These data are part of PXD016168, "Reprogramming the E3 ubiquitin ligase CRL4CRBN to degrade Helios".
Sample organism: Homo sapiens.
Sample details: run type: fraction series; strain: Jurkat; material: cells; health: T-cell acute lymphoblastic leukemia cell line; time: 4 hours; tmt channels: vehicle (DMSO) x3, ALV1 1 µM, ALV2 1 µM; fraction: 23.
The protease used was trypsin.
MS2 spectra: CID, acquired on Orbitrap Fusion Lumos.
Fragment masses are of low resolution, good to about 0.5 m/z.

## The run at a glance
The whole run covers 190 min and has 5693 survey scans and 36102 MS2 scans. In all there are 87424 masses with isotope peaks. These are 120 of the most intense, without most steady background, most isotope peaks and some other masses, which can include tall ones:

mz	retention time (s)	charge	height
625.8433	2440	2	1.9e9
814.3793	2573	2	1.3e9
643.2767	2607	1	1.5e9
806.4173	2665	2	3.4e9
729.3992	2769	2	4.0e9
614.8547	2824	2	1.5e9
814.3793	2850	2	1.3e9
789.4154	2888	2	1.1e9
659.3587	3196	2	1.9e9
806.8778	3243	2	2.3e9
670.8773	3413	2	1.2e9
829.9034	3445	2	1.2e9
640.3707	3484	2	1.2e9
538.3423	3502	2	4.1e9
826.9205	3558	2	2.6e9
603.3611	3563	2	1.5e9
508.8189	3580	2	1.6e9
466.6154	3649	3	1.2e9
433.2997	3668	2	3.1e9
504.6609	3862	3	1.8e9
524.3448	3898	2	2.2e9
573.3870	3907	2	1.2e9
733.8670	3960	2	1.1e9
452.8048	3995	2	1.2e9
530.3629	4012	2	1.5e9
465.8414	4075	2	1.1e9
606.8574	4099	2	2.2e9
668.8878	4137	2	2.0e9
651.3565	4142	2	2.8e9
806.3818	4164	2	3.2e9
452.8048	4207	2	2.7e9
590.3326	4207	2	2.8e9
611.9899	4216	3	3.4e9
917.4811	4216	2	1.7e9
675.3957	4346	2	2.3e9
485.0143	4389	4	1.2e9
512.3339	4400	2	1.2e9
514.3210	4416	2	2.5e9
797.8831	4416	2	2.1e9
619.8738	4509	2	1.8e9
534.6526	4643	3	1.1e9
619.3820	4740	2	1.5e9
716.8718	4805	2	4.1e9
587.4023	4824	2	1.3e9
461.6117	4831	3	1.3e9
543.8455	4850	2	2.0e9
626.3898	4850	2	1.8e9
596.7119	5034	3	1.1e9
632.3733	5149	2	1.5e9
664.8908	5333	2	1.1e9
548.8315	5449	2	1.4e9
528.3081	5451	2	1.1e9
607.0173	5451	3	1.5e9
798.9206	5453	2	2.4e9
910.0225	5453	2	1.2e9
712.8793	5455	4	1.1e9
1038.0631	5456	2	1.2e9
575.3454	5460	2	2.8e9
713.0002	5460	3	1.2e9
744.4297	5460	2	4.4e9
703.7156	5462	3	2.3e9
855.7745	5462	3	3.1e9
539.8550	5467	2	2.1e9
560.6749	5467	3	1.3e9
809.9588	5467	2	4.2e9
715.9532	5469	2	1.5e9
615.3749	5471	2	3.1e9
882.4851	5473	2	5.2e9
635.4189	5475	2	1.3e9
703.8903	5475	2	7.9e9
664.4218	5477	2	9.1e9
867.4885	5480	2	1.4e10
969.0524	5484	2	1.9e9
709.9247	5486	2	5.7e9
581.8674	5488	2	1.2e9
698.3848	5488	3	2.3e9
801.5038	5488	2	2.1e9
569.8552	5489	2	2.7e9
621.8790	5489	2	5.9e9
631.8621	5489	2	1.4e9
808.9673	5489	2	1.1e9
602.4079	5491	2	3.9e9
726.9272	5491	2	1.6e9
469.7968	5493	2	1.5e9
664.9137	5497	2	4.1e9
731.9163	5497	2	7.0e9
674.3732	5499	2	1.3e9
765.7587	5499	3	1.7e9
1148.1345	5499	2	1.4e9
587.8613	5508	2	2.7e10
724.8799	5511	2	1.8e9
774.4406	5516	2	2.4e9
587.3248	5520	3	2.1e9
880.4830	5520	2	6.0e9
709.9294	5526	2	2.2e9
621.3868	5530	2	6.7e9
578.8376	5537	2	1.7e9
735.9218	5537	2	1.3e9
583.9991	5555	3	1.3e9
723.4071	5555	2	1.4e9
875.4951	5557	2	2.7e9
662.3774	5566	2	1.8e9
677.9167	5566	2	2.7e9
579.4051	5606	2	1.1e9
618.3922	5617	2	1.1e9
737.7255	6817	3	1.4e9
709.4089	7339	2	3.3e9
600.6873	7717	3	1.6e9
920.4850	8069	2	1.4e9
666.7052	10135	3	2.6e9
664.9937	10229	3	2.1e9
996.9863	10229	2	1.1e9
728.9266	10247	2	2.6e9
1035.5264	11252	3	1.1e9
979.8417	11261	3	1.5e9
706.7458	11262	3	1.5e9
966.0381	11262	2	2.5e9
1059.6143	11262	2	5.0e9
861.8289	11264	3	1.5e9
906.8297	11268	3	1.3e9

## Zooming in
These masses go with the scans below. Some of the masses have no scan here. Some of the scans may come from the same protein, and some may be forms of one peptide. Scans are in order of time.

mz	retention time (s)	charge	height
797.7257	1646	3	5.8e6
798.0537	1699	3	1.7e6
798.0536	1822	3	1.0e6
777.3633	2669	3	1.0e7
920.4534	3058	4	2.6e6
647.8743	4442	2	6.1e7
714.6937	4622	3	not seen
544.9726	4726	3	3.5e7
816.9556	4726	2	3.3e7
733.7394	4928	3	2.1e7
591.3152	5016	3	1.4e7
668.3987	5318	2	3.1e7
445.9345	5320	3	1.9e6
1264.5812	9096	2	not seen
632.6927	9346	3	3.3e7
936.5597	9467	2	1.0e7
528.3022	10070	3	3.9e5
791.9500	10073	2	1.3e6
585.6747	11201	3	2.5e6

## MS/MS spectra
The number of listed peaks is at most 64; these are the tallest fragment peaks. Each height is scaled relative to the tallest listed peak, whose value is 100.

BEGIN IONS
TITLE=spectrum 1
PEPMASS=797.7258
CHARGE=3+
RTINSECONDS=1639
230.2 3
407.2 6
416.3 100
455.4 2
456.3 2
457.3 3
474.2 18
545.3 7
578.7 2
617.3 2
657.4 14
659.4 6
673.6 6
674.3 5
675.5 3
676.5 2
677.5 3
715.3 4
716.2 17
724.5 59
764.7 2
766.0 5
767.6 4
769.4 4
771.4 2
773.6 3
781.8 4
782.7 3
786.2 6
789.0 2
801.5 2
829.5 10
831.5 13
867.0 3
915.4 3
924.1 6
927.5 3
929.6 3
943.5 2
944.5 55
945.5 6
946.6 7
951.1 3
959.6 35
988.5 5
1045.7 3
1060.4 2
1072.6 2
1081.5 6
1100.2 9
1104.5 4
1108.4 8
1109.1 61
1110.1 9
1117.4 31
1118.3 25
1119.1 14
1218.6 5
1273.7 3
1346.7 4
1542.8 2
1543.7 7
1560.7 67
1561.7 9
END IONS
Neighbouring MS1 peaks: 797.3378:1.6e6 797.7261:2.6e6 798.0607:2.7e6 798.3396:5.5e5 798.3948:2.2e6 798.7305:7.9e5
What each peak is:
y5	831.5
y6 +D	946.6
y7 +V	1045.7
y10^2+ +C[Carbamidomethyl]NQ	724.5
y11^2+ +D	781.8
y13^2+ +GI	867.0
y14^2+ +N	924.1
y15^2+ +E	988.5
b2 +[TMT6plex]-GE	416.3
b3 +E	545.3
b4 +N	659.4
b6 +GI	829.5
b7 +D	944.5
b8 +C[Carbamidomethyl]	1104.5
b9 +N	1218.6
b10 +Q	1346.7
b12 +VD	1560.7
b13^2+ +K[TMT6plex]	959.6
b16^2+ +PSD	1109.1
y4-H2O	456.3
y4-NH3	457.3
y6-NH3	929.6
b7-NH3	927.5
b12-H2O	1542.8
b12-NH3	1543.7
b16-H2O^2+	1100.2
a6	801.5
y4 or y6^2+	474.2
b7 iso1	945.5
b12 iso1	1561.7
Best match: [TMT6plex]-GEENGIDC[Carbamidomethyl]NQVDK[TMT6plex]PSDR
Reliability: firm, 99%

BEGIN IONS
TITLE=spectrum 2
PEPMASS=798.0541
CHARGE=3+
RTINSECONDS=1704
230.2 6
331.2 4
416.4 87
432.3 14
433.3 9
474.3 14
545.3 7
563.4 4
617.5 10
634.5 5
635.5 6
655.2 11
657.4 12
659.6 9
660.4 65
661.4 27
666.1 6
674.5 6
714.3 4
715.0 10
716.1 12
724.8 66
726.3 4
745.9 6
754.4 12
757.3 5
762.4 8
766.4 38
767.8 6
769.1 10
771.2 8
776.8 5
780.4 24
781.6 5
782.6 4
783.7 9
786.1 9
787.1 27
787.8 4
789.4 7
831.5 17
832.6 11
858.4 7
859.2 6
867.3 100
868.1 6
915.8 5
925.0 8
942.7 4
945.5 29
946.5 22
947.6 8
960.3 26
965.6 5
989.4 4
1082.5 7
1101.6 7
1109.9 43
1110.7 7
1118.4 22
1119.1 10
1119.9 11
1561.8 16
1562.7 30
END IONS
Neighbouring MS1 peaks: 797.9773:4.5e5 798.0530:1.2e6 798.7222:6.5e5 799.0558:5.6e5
Against scan 1, this peptide measures about 0.98 Da heavier. Recurring here: that scan's b3, y5, y10^2+ and y13^2+.
What each peak is:
y4	474.3
y5 +K[TMT6plex]	831.5
y10^2+	724.8
y11 +D	1562.7
y13^2+ +GI	867.3
b3 +[TMT6plex]-GEE	545.3
b4 +N[Deamidated]	660.4
b7 +GID	945.5
b10^2+ +C[Carbamidomethyl]NQ	674.5
b12 +VD	1561.8
b13^2+ +K[TMT6plex]	960.3
b16^2+ +PSD	1109.9
y9-H2O^2+	635.5
b11-H2O^2+	715.0
b2 or y5^2+	416.4
b4 iso1	661.4
y5 iso1	832.6
Best match: [TMT6plex]-GEEN[Deamidated]GIDC[Carbamidomethyl]NQVDK[TMT6plex]PSDR
Reliability: good, 85%

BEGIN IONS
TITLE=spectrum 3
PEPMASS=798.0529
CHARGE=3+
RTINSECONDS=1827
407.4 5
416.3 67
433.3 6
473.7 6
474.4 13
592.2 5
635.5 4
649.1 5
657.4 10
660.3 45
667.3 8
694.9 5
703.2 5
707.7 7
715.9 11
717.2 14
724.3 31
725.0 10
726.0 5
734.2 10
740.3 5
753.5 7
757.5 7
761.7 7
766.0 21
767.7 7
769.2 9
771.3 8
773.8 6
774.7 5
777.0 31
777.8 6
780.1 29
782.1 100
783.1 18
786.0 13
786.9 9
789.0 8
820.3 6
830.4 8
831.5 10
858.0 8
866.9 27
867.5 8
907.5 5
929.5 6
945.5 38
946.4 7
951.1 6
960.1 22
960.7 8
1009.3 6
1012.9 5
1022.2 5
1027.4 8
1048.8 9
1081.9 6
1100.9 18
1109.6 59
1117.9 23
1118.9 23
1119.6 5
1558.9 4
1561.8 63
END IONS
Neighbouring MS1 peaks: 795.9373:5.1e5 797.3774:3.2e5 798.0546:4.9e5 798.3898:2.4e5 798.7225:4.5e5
Same precursor as scan 2, but 2 min later. Recurring here: that scan's b4, b7, b12, b13^2+, b16^2+, y5 and y13^2+.
What each peak is:
y5	831.5
y11^2+	782.1
y13^2+ +GI	866.9
b2 +[TMT6plex]-GE	416.3
b4 +EN[Deamidated]	660.3
b5 +G	717.2
b6 +I	830.4
b7 +D	945.5
b12	1561.8
b13^2+ +K[TMT6plex]	960.1
b16^2+ +PSD	1109.6
y6-NH3	929.5
y9-H2O^2+	635.5
y13-H2O^2+	858.0
b13-H2O^2+	951.1
Best match: [TMT6plex]-GEEN[Deamidated]GIDC[Carbamidomethyl]NQVDK[TMT6plex]PSDR
Reliability: good, 95%

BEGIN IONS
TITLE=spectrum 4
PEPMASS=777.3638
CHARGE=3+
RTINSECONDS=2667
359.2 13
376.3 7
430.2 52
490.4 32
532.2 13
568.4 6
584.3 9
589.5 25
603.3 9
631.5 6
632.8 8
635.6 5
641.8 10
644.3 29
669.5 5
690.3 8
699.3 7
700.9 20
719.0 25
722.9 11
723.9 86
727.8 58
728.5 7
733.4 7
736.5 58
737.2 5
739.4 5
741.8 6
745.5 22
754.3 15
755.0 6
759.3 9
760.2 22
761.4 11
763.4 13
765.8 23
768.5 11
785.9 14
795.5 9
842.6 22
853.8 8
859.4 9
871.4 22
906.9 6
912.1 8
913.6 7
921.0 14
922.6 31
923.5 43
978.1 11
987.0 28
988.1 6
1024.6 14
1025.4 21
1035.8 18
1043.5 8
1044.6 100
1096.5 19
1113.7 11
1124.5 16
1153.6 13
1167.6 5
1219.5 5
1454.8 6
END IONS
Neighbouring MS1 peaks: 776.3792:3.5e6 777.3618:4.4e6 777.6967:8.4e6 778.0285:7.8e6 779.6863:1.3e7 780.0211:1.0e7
What each peak is:
y1 +K[TMT6plex]	376.3
y2 +N	490.4
y3 +V	589.5
y9^2+	644.3
y10^2+ +L	700.9
y11^2+ +A	736.5
y13^2+ +IV	842.6
y14^2+ +C[Carbamidomethyl]	922.6
y15^2+ +E	987.0
y16^2+ +D	1044.6
y17^3+ +Q	739.4
b6	760.2
b7 +V	859.4
b9 +AL	1043.5
b12^2+ +HDC[Carbamidomethyl]	728.5
b15^2+ +NGD	871.4
b16^2+ +V	921.0
y1-NH3	359.2
y11-NH3	1454.8
b9-H2O	1025.4
b16-H2O^2+	912.1
y9^3+ or b7^2+	430.2
b17^2+ or y15-H2O^2+	978.1
y7 or y16-H2O^2+	1035.8
Best match: NQDEC[Carbamidomethyl]IVALHDC[Carbamidomethyl]NGDVNK[TMT6plex]
Reliability: firm, 99%

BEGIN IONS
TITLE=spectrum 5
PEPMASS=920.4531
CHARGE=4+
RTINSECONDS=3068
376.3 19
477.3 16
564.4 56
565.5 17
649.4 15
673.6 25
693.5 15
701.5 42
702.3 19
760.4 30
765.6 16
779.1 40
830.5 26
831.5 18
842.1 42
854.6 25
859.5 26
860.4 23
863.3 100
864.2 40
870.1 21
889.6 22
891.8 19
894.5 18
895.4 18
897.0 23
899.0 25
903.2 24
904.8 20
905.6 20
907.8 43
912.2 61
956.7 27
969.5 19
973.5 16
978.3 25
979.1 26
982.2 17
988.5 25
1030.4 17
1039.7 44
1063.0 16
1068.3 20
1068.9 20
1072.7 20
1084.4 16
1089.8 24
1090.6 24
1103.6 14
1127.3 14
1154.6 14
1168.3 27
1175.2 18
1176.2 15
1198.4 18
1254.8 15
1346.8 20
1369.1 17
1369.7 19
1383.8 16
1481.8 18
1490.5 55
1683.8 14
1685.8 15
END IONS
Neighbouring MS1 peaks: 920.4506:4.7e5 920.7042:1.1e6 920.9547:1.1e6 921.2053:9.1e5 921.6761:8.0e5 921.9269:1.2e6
What each peak is:
y1 +K[TMT6plex]	376.3
y2 +T	477.3
y3 +S	564.4
y4 +H	701.5
y5 +E	830.5
y7 +EL	1072.7
y13^2+	863.3
y15^2+ +HT	982.2
y17^2+ +TN	1089.8
y19^3+ +GV	779.1
b6	760.4
b7 +V	859.5
b8 +E	988.5
b17^2+	978.3
b22^2+	1254.8
b24^2+ +VE	1369.1
y3 iso1	565.5
y4 iso1	702.3
Best match: [TMT6plex]-AEGASDVENNEGVTNHTPVNENVELEHSTK[TMT6plex]
Reliability: firm, 99%

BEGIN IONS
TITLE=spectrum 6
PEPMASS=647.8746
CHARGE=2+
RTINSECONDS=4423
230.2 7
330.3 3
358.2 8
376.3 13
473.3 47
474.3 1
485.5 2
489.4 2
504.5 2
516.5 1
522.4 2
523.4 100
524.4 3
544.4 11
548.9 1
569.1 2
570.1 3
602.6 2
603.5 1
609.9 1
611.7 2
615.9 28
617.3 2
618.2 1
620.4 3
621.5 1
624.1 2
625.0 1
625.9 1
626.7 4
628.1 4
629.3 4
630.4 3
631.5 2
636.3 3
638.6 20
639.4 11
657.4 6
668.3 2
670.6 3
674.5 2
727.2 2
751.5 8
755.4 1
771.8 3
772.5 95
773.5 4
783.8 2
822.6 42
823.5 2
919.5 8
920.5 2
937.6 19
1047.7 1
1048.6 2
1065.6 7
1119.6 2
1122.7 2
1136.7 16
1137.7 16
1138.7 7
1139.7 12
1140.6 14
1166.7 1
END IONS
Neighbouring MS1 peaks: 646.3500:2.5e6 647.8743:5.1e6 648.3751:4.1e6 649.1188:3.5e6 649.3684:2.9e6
What each peak is:
y1 +K[TMT6plex]	376.3
y2 +F	523.4
y4 +LD	751.5
y5 +A	822.6
y6 +D	937.6
b1 +[TMT6plex]-Q	358.2
b2 +D	473.3
b3 +A	544.4
b4 +L	657.4
b5 +D	772.5
b6 +F	919.5
y3-H2O	620.4
a1	330.3
b2 iso1	474.3
y2 iso1	524.4
b5 iso1	773.5
y5 iso1	823.5
Best match: [TMT6plex]-QDALDFK[TMT6plex]
Reliability: firm, 99%

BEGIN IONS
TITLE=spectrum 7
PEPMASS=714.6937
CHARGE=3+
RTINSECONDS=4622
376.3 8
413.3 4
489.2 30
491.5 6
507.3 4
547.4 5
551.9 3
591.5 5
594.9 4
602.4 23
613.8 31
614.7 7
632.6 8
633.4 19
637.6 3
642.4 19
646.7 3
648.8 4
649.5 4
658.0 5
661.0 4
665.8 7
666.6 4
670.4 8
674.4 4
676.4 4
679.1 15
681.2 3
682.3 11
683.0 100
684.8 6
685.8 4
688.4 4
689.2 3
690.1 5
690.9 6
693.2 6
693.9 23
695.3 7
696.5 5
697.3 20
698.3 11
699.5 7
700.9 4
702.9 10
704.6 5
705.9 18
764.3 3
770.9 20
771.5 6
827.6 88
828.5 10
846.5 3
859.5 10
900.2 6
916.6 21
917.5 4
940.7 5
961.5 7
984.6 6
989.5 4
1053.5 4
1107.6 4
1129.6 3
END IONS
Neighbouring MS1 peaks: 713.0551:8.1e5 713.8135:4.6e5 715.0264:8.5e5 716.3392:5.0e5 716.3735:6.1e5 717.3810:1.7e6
What each peak is:
y4	489.2
y5 +K[TMT6plex]	846.5
y6 +D	961.5
y8 +PA	1129.6
y9^2+ +P	613.8
y10^2+ +G	642.4
y12^2+ +PC[Carbamidomethyl]	770.9
b3 +[TMT6plex]-MLQ	602.4
b5 +PC[Carbamidomethyl]	859.5
b6 +G	916.6
b11^2+	827.6
b13^2+ +PE	940.7
y10-H2O^2+	633.4
b6 iso1	917.5
Best match: [TMT6plex]-MLQPC[Carbamidomethyl]GPPADK[TMT6plex]PEEN[Deamidated]
Reliability: good, 95%

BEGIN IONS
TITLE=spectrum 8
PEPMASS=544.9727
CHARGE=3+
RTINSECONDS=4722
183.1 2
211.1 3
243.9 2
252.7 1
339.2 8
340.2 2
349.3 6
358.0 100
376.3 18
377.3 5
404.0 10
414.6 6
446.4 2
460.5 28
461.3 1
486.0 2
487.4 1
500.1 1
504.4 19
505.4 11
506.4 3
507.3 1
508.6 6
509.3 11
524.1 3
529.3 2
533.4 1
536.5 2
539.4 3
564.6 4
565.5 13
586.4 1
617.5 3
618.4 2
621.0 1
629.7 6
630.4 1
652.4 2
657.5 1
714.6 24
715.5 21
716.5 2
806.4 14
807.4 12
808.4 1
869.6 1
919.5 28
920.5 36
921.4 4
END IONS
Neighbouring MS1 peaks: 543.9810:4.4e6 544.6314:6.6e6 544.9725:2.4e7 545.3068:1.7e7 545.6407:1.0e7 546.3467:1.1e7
What each peak is:
y1 +K[TMT6plex]	376.3
y2 +Q	504.4
y3 +L	617.5
y4 +P	714.6
y4^2+	358.0
y5^2+ +L	414.6
b4^2+	339.2
b5 +E	806.4
b5^2+	404.0
b6 +L	919.5
b6^2+	460.5
b8^2+ +PL	565.5
y1 iso1	377.3
y3 iso1	618.4
Best match: [TMT6plex]-DATC[Carbamidomethyl]ELPLQK[TMT6plex]
Reliability: firm, 99%

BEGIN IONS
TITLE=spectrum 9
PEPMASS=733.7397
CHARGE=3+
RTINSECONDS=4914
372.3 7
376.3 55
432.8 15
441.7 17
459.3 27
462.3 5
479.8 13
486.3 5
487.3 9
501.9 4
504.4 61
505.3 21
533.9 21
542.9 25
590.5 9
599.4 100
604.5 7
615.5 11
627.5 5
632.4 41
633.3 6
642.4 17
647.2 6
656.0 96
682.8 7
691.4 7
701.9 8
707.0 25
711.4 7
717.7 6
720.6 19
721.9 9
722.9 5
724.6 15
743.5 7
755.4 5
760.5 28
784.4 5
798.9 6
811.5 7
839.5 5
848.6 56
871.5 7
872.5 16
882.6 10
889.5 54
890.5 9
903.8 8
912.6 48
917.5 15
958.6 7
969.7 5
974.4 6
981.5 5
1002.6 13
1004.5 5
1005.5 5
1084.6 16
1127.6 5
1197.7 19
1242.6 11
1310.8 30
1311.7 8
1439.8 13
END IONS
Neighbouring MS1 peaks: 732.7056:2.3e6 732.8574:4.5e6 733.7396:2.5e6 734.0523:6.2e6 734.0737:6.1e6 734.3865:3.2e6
What each peak is:
y1 +K[TMT6plex]	376.3
y2 +Q	504.4
y3 +Q	632.4
y4 +Q	760.5
y5 +E	889.5
y6 +I	1002.6
y6^2+	501.9
b2 +[TMT6plex]-AA	372.3
b3 +S	459.3
b7	811.5
b8 +A	882.6
b8^2+	441.7
b9 +S	969.7
b10 +D	1084.6
b10^2+	542.9
b11 +L	1197.7
b11^2+	599.4
b12 +I	1310.8
b12^2+	656.0
b13 +E	1439.8
b13^2+	720.6
b14^2+ +Q	784.4
b15^2+ +Q	848.6
b16^2+ +Q	912.6
y2-H2O	486.3
y2-NH3	487.3
y4-NH3	743.5
y5-NH3	872.5
b8-H2O^2+	432.8
b10-H2O^2+	533.9
b11-H2O^2+	590.5
b13-H2O^2+	711.4
b15-H2O^2+	839.5
y2 iso1	505.3
y3 iso1	633.3
y5 iso1	890.5
b12 iso1	1311.7
Best match: [TMT6plex]-AASPPASASDLIEQQQK[TMT6plex]
Reliability: firm, 99%

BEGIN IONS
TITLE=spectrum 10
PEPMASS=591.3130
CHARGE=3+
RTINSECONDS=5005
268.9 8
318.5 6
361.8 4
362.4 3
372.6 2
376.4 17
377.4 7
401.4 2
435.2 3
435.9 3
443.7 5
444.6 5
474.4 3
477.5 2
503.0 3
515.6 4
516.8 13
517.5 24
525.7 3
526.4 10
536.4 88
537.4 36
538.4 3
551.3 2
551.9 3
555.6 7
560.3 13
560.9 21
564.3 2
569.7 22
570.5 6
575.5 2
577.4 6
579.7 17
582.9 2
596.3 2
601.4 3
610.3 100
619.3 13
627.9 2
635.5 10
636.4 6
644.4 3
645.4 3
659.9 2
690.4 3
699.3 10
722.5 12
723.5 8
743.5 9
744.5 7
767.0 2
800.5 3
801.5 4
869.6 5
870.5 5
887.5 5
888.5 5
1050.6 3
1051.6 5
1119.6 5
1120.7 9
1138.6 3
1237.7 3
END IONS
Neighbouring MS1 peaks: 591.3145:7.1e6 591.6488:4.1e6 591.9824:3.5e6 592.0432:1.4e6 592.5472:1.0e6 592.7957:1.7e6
What each peak is:
y1 +K[TMT6plex]	376.4
y2 +C[Carbamidomethyl]	536.4
y3 +V	635.5
y4 +S	722.5
y4^2+	361.8
b2 +[TMT6plex]-ED	474.4
b4 +IG	644.4
b5 +V	743.5
b6 +G	800.5
b7 +S	887.5
b8 +Y	1050.6
b9^2+ +S	569.7
b10^2+ +V	619.3
b7-H2O	869.6
b8-H2O^2+	516.8
b9-H2O	1119.6
b9-H2O^2+	560.3
b10-H2O^2+	610.3
y2 iso1	537.4
Best match: [TMT6plex]-EDIGVGSYSVC[Carbamidomethyl]K[TMT6plex]
Reliability: firm, 99%

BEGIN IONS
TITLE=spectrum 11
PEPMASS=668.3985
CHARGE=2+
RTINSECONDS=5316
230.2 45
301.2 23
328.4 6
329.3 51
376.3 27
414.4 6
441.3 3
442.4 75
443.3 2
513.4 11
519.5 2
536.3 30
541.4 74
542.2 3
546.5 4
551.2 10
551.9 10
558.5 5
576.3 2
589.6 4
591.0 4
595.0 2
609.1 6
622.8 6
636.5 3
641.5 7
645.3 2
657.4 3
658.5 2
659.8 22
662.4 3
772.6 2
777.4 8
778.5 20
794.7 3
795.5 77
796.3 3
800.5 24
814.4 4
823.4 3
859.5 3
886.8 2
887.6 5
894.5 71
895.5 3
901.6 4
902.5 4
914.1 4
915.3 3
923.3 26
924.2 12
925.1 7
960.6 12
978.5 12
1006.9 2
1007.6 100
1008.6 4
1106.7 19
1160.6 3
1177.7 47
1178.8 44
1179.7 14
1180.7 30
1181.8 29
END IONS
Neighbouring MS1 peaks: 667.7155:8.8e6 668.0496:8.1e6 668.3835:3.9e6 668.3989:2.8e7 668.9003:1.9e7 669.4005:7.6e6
What each peak is:
y1 +K[TMT6plex]	376.3
y2 +C[Carbamidomethyl]	536.3
y4 +QM	795.5
y5 +V	894.5
y6 +L	1007.6
b1 +[TMT6plex]-V	329.3
b2 +L	442.4
b3 +V	541.4
b5 +QM	800.5
b6 +C[Carbamidomethyl]	960.6
y4-NH3	778.5
a1	301.2
a2	414.4
a3	513.4
a4	641.5
a5	772.6
parent-H2O^2+	659.8
b2 iso1	443.3
y4 iso1	796.3
y5 iso1	895.5
y6 iso1	1008.6
Best match: [TMT6plex]-VLVQMC[Carbamidomethyl]K[TMT6plex]
Reliability: good, 95%

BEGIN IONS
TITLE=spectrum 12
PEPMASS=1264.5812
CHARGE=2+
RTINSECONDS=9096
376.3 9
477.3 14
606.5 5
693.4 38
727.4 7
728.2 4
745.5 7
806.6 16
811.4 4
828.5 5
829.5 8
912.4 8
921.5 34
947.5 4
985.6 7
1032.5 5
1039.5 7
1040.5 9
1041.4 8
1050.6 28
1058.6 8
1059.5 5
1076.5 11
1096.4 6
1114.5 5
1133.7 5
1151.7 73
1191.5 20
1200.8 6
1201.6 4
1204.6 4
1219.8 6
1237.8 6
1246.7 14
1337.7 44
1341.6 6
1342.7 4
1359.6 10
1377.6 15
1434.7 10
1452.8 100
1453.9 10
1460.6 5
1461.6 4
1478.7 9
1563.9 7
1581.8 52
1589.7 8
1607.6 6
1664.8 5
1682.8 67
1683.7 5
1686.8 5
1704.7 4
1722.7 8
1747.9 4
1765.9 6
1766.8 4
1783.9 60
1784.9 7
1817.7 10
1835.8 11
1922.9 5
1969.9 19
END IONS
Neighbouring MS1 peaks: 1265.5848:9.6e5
What each peak is:
y1 +K[TMT6plex]	376.3
y2 +T	477.3
y3 +E	606.5
y4 +S	693.4
y5 +L	806.6
y6 +D	921.5
y7 +E	1050.6
y8 +T	1151.7
y9 +W	1337.7
y10 +D	1452.8
y11 +E	1581.8
y12 +T	1682.8
y13 +T	1783.9
y14 +W	1969.9
y14^2+	985.6
y16^2+ +EE	1114.5
b6	745.5
b8 +TT	947.5
b9 +E	1076.5
b10 +D	1191.5
b11 +W	1377.6
b12 +T	1478.7
b13 +E	1607.6
b14 +D	1722.7
b15 +L	1835.8
b16 +S	1922.9
y8-H2O	1133.7
y10-H2O	1434.7
y11-H2O	1563.9
y12-H2O	1664.8
y13-H2O	1765.9
b6-H2O	727.4
b7-H2O	828.5
b7-NH3	829.5
b9-H2O	1058.6
b11-H2O	1359.6
b12-H2O	1460.6
b13-H2O	1589.7
b14-H2O	1704.7
b15-H2O	1817.7
b6-H2O iso1	728.2
y10 iso1	1453.9
y12 iso1	1683.7
y13 iso1	1784.9
Best match: NSVEEWTTEDWTEDLSETK[TMT6plex]
Reliability: firm, 99%

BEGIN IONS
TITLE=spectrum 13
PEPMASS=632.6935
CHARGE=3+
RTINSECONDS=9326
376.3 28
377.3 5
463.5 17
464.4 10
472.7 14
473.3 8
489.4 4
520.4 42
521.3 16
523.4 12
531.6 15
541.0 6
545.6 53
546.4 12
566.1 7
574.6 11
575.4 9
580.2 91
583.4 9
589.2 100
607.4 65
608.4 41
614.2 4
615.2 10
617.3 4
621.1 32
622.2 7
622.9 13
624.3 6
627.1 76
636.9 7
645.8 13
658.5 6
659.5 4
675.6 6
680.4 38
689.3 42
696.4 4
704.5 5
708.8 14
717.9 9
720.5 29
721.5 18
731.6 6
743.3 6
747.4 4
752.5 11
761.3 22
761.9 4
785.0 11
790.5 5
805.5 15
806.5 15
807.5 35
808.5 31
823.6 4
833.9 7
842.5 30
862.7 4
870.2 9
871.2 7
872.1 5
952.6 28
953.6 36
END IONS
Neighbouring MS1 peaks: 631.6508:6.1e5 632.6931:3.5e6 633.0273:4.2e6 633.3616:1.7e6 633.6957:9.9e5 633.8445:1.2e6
What each peak is:
y1 +K[TMT6plex]	376.3
y2 +S	463.5
y3 +G	520.4
y4 +S	607.4
y5 +L	720.5
y6 +S	807.5
y7^2+ +H	472.7
b4	658.5
b5 +F	805.5
b6 +F	952.6
b7^2+ +H	545.6
b8^2+ +S	589.2
b10^2+ +LS	689.3
y6-NH3	790.5
parent-H2O^3+	627.1
y1 iso1	377.3
y3 iso1	521.3
Best match: [TMT6plex]-LESVFFHSLSGSK[TMT6plex]
Reliability: firm, 99%

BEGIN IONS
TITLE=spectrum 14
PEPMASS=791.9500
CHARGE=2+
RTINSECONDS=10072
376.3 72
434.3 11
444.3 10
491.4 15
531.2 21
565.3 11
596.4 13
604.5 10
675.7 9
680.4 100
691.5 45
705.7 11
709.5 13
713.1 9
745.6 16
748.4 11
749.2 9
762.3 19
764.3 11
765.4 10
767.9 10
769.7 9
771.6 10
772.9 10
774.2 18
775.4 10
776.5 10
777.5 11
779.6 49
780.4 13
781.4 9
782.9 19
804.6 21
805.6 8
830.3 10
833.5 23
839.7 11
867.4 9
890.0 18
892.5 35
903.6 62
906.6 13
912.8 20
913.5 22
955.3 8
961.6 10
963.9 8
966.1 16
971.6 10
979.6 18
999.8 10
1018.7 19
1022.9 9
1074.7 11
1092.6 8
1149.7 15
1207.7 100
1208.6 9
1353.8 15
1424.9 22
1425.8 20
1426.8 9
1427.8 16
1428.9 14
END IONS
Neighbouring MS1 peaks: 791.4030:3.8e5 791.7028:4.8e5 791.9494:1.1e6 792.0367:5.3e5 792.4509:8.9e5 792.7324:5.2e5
What each peak is:
y1 +K[TMT6plex]	376.3
y2 +D	491.4
y3 +I	604.5
y4 +S	691.5
y5 +I	804.6
y6 +V	903.6
y7 +D	1018.7
y8 +M	1149.7
b2 +[TMT6plex]-GF	434.3
b3 +M	565.3
b4 +D	680.4
b5 +V	779.6
b6 +I	892.5
b7 +S	979.6
b8 +I	1092.6
b9 +D	1207.7
b7-H2O	961.6
b8-H2O	1074.7
parent-H2O^2+	782.9
y5 iso1	805.6
b9 iso1	1208.6
Best match: [TMT6plex]-GFMDVISIDK[TMT6plex]
Reliability: firm, 99%

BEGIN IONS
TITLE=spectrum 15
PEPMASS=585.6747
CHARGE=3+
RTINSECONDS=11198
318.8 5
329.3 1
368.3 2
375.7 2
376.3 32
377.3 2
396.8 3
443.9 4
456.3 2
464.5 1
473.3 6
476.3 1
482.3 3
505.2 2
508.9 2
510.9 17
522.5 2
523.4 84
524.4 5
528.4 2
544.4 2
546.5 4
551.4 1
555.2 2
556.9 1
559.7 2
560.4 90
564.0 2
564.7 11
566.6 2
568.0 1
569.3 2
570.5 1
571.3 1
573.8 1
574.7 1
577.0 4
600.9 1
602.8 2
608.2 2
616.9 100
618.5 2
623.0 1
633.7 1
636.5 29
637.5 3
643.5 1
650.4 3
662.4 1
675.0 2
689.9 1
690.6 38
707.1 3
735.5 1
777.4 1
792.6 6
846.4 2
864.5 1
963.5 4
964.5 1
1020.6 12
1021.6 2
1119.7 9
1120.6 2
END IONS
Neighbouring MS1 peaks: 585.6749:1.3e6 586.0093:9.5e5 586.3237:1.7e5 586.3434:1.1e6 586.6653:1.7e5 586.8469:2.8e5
What each peak is:
y1 +K[TMT6plex]	376.3
y2 +F	523.4
y3 +I	636.5
y3^2+	318.8
y5 +GV	792.6
y5^2+	396.8
b7	963.5
b7^2+	482.3
b8 +G	1020.6
b8^2+	510.9
b9 +V	1119.7
b9^2+	560.4
b10^2+ +I	616.9
b11^2+ +F	690.6
b7-H2O^2+	473.3
y1 iso1	377.3
y2 iso1	524.4
y3 iso1	637.5
b7 iso1	964.5
b8 iso1	1021.6
b9 iso1	1120.6
Best match: [TMT6plex]-VFGEDSVGVIFK[TMT6plex]
Reliability: firm, 99%

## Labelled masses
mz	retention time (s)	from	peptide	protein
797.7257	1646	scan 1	[TMT6plex]-GEENGIDC[Carbamidomethyl]NQVDK[TMT6plex]PSDR	UBAP2
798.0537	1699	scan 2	[TMT6plex]-GEEN[Deamidated]GIDC[Carbamidomethyl]NQVDK[TMT6plex]PSDR	UBAP2
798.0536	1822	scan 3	[TMT6plex]-GEEN[Deamidated]GIDC[Carbamidomethyl]NQVDK[TMT6plex]PSDR	UBAP2
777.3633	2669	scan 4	NQDEC[Carbamidomethyl]IVALHDC[Carbamidomethyl]NGDVNK[TMT6plex]	UBAP2
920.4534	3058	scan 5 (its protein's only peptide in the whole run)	[TMT6plex]-AEGASDVENNEGVTNHTPVNENVELEHSTK[TMT6plex]	MDM1 (rests on one peptide)
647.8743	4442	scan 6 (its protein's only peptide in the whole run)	[TMT6plex]-QDALDFK[TMT6plex]	CDK12 (rests on one peptide)
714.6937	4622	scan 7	[TMT6plex]-MLQPC[Carbamidomethyl]GPPADK[TMT6plex]PEEN[Deamidated]	SF3B5
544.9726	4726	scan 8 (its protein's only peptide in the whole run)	[TMT6plex]-DATC[Carbamidomethyl]ELPLQK[TMT6plex]	RPAP2 (rests on one peptide)
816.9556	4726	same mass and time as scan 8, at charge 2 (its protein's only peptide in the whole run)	[TMT6plex]-DATC[Carbamidomethyl]ELPLQK[TMT6plex]	RPAP2 (rests on one peptide)
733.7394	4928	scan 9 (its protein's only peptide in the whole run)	[TMT6plex]-AASPPASASDLIEQQQK[TMT6plex]	STRIP1 (rests on one peptide)
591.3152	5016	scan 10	[TMT6plex]-EDIGVGSYSVC[Carbamidomethyl]K[TMT6plex]	RPS6KA3 (or a close relative)
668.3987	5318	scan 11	[TMT6plex]-VLVQMC[Carbamidomethyl]K[TMT6plex]	UNC13D
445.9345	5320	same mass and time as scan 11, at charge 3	[TMT6plex]-VLVQMC[Carbamidomethyl]K[TMT6plex]	UNC13D
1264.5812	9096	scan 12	NSVEEWTTEDWTEDLSETK[TMT6plex]	UBAP2
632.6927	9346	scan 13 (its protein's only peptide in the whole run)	[TMT6plex]-LESVFFHSLSGSK[TMT6plex]	SRFBP1 (rests on one peptide)
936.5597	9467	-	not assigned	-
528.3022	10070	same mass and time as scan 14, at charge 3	[TMT6plex]-GFMDVISIDK[TMT6plex]	RPS4X
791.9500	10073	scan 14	[TMT6plex]-GFMDVISIDK[TMT6plex]	RPS4X
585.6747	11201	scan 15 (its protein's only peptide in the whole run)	[TMT6plex]-VFGEDSVGVIFK[TMT6plex]	PIK3CB (rests on one peptide)

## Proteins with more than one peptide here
- Scans 1, 2, 3, 4 and 12: 3 peptides of Ubiquitin-associated protein 2 (UBAP2, Q5T6F2). These scans cover residues 67-84, 150-166 and 253-271 of its 1119 residues.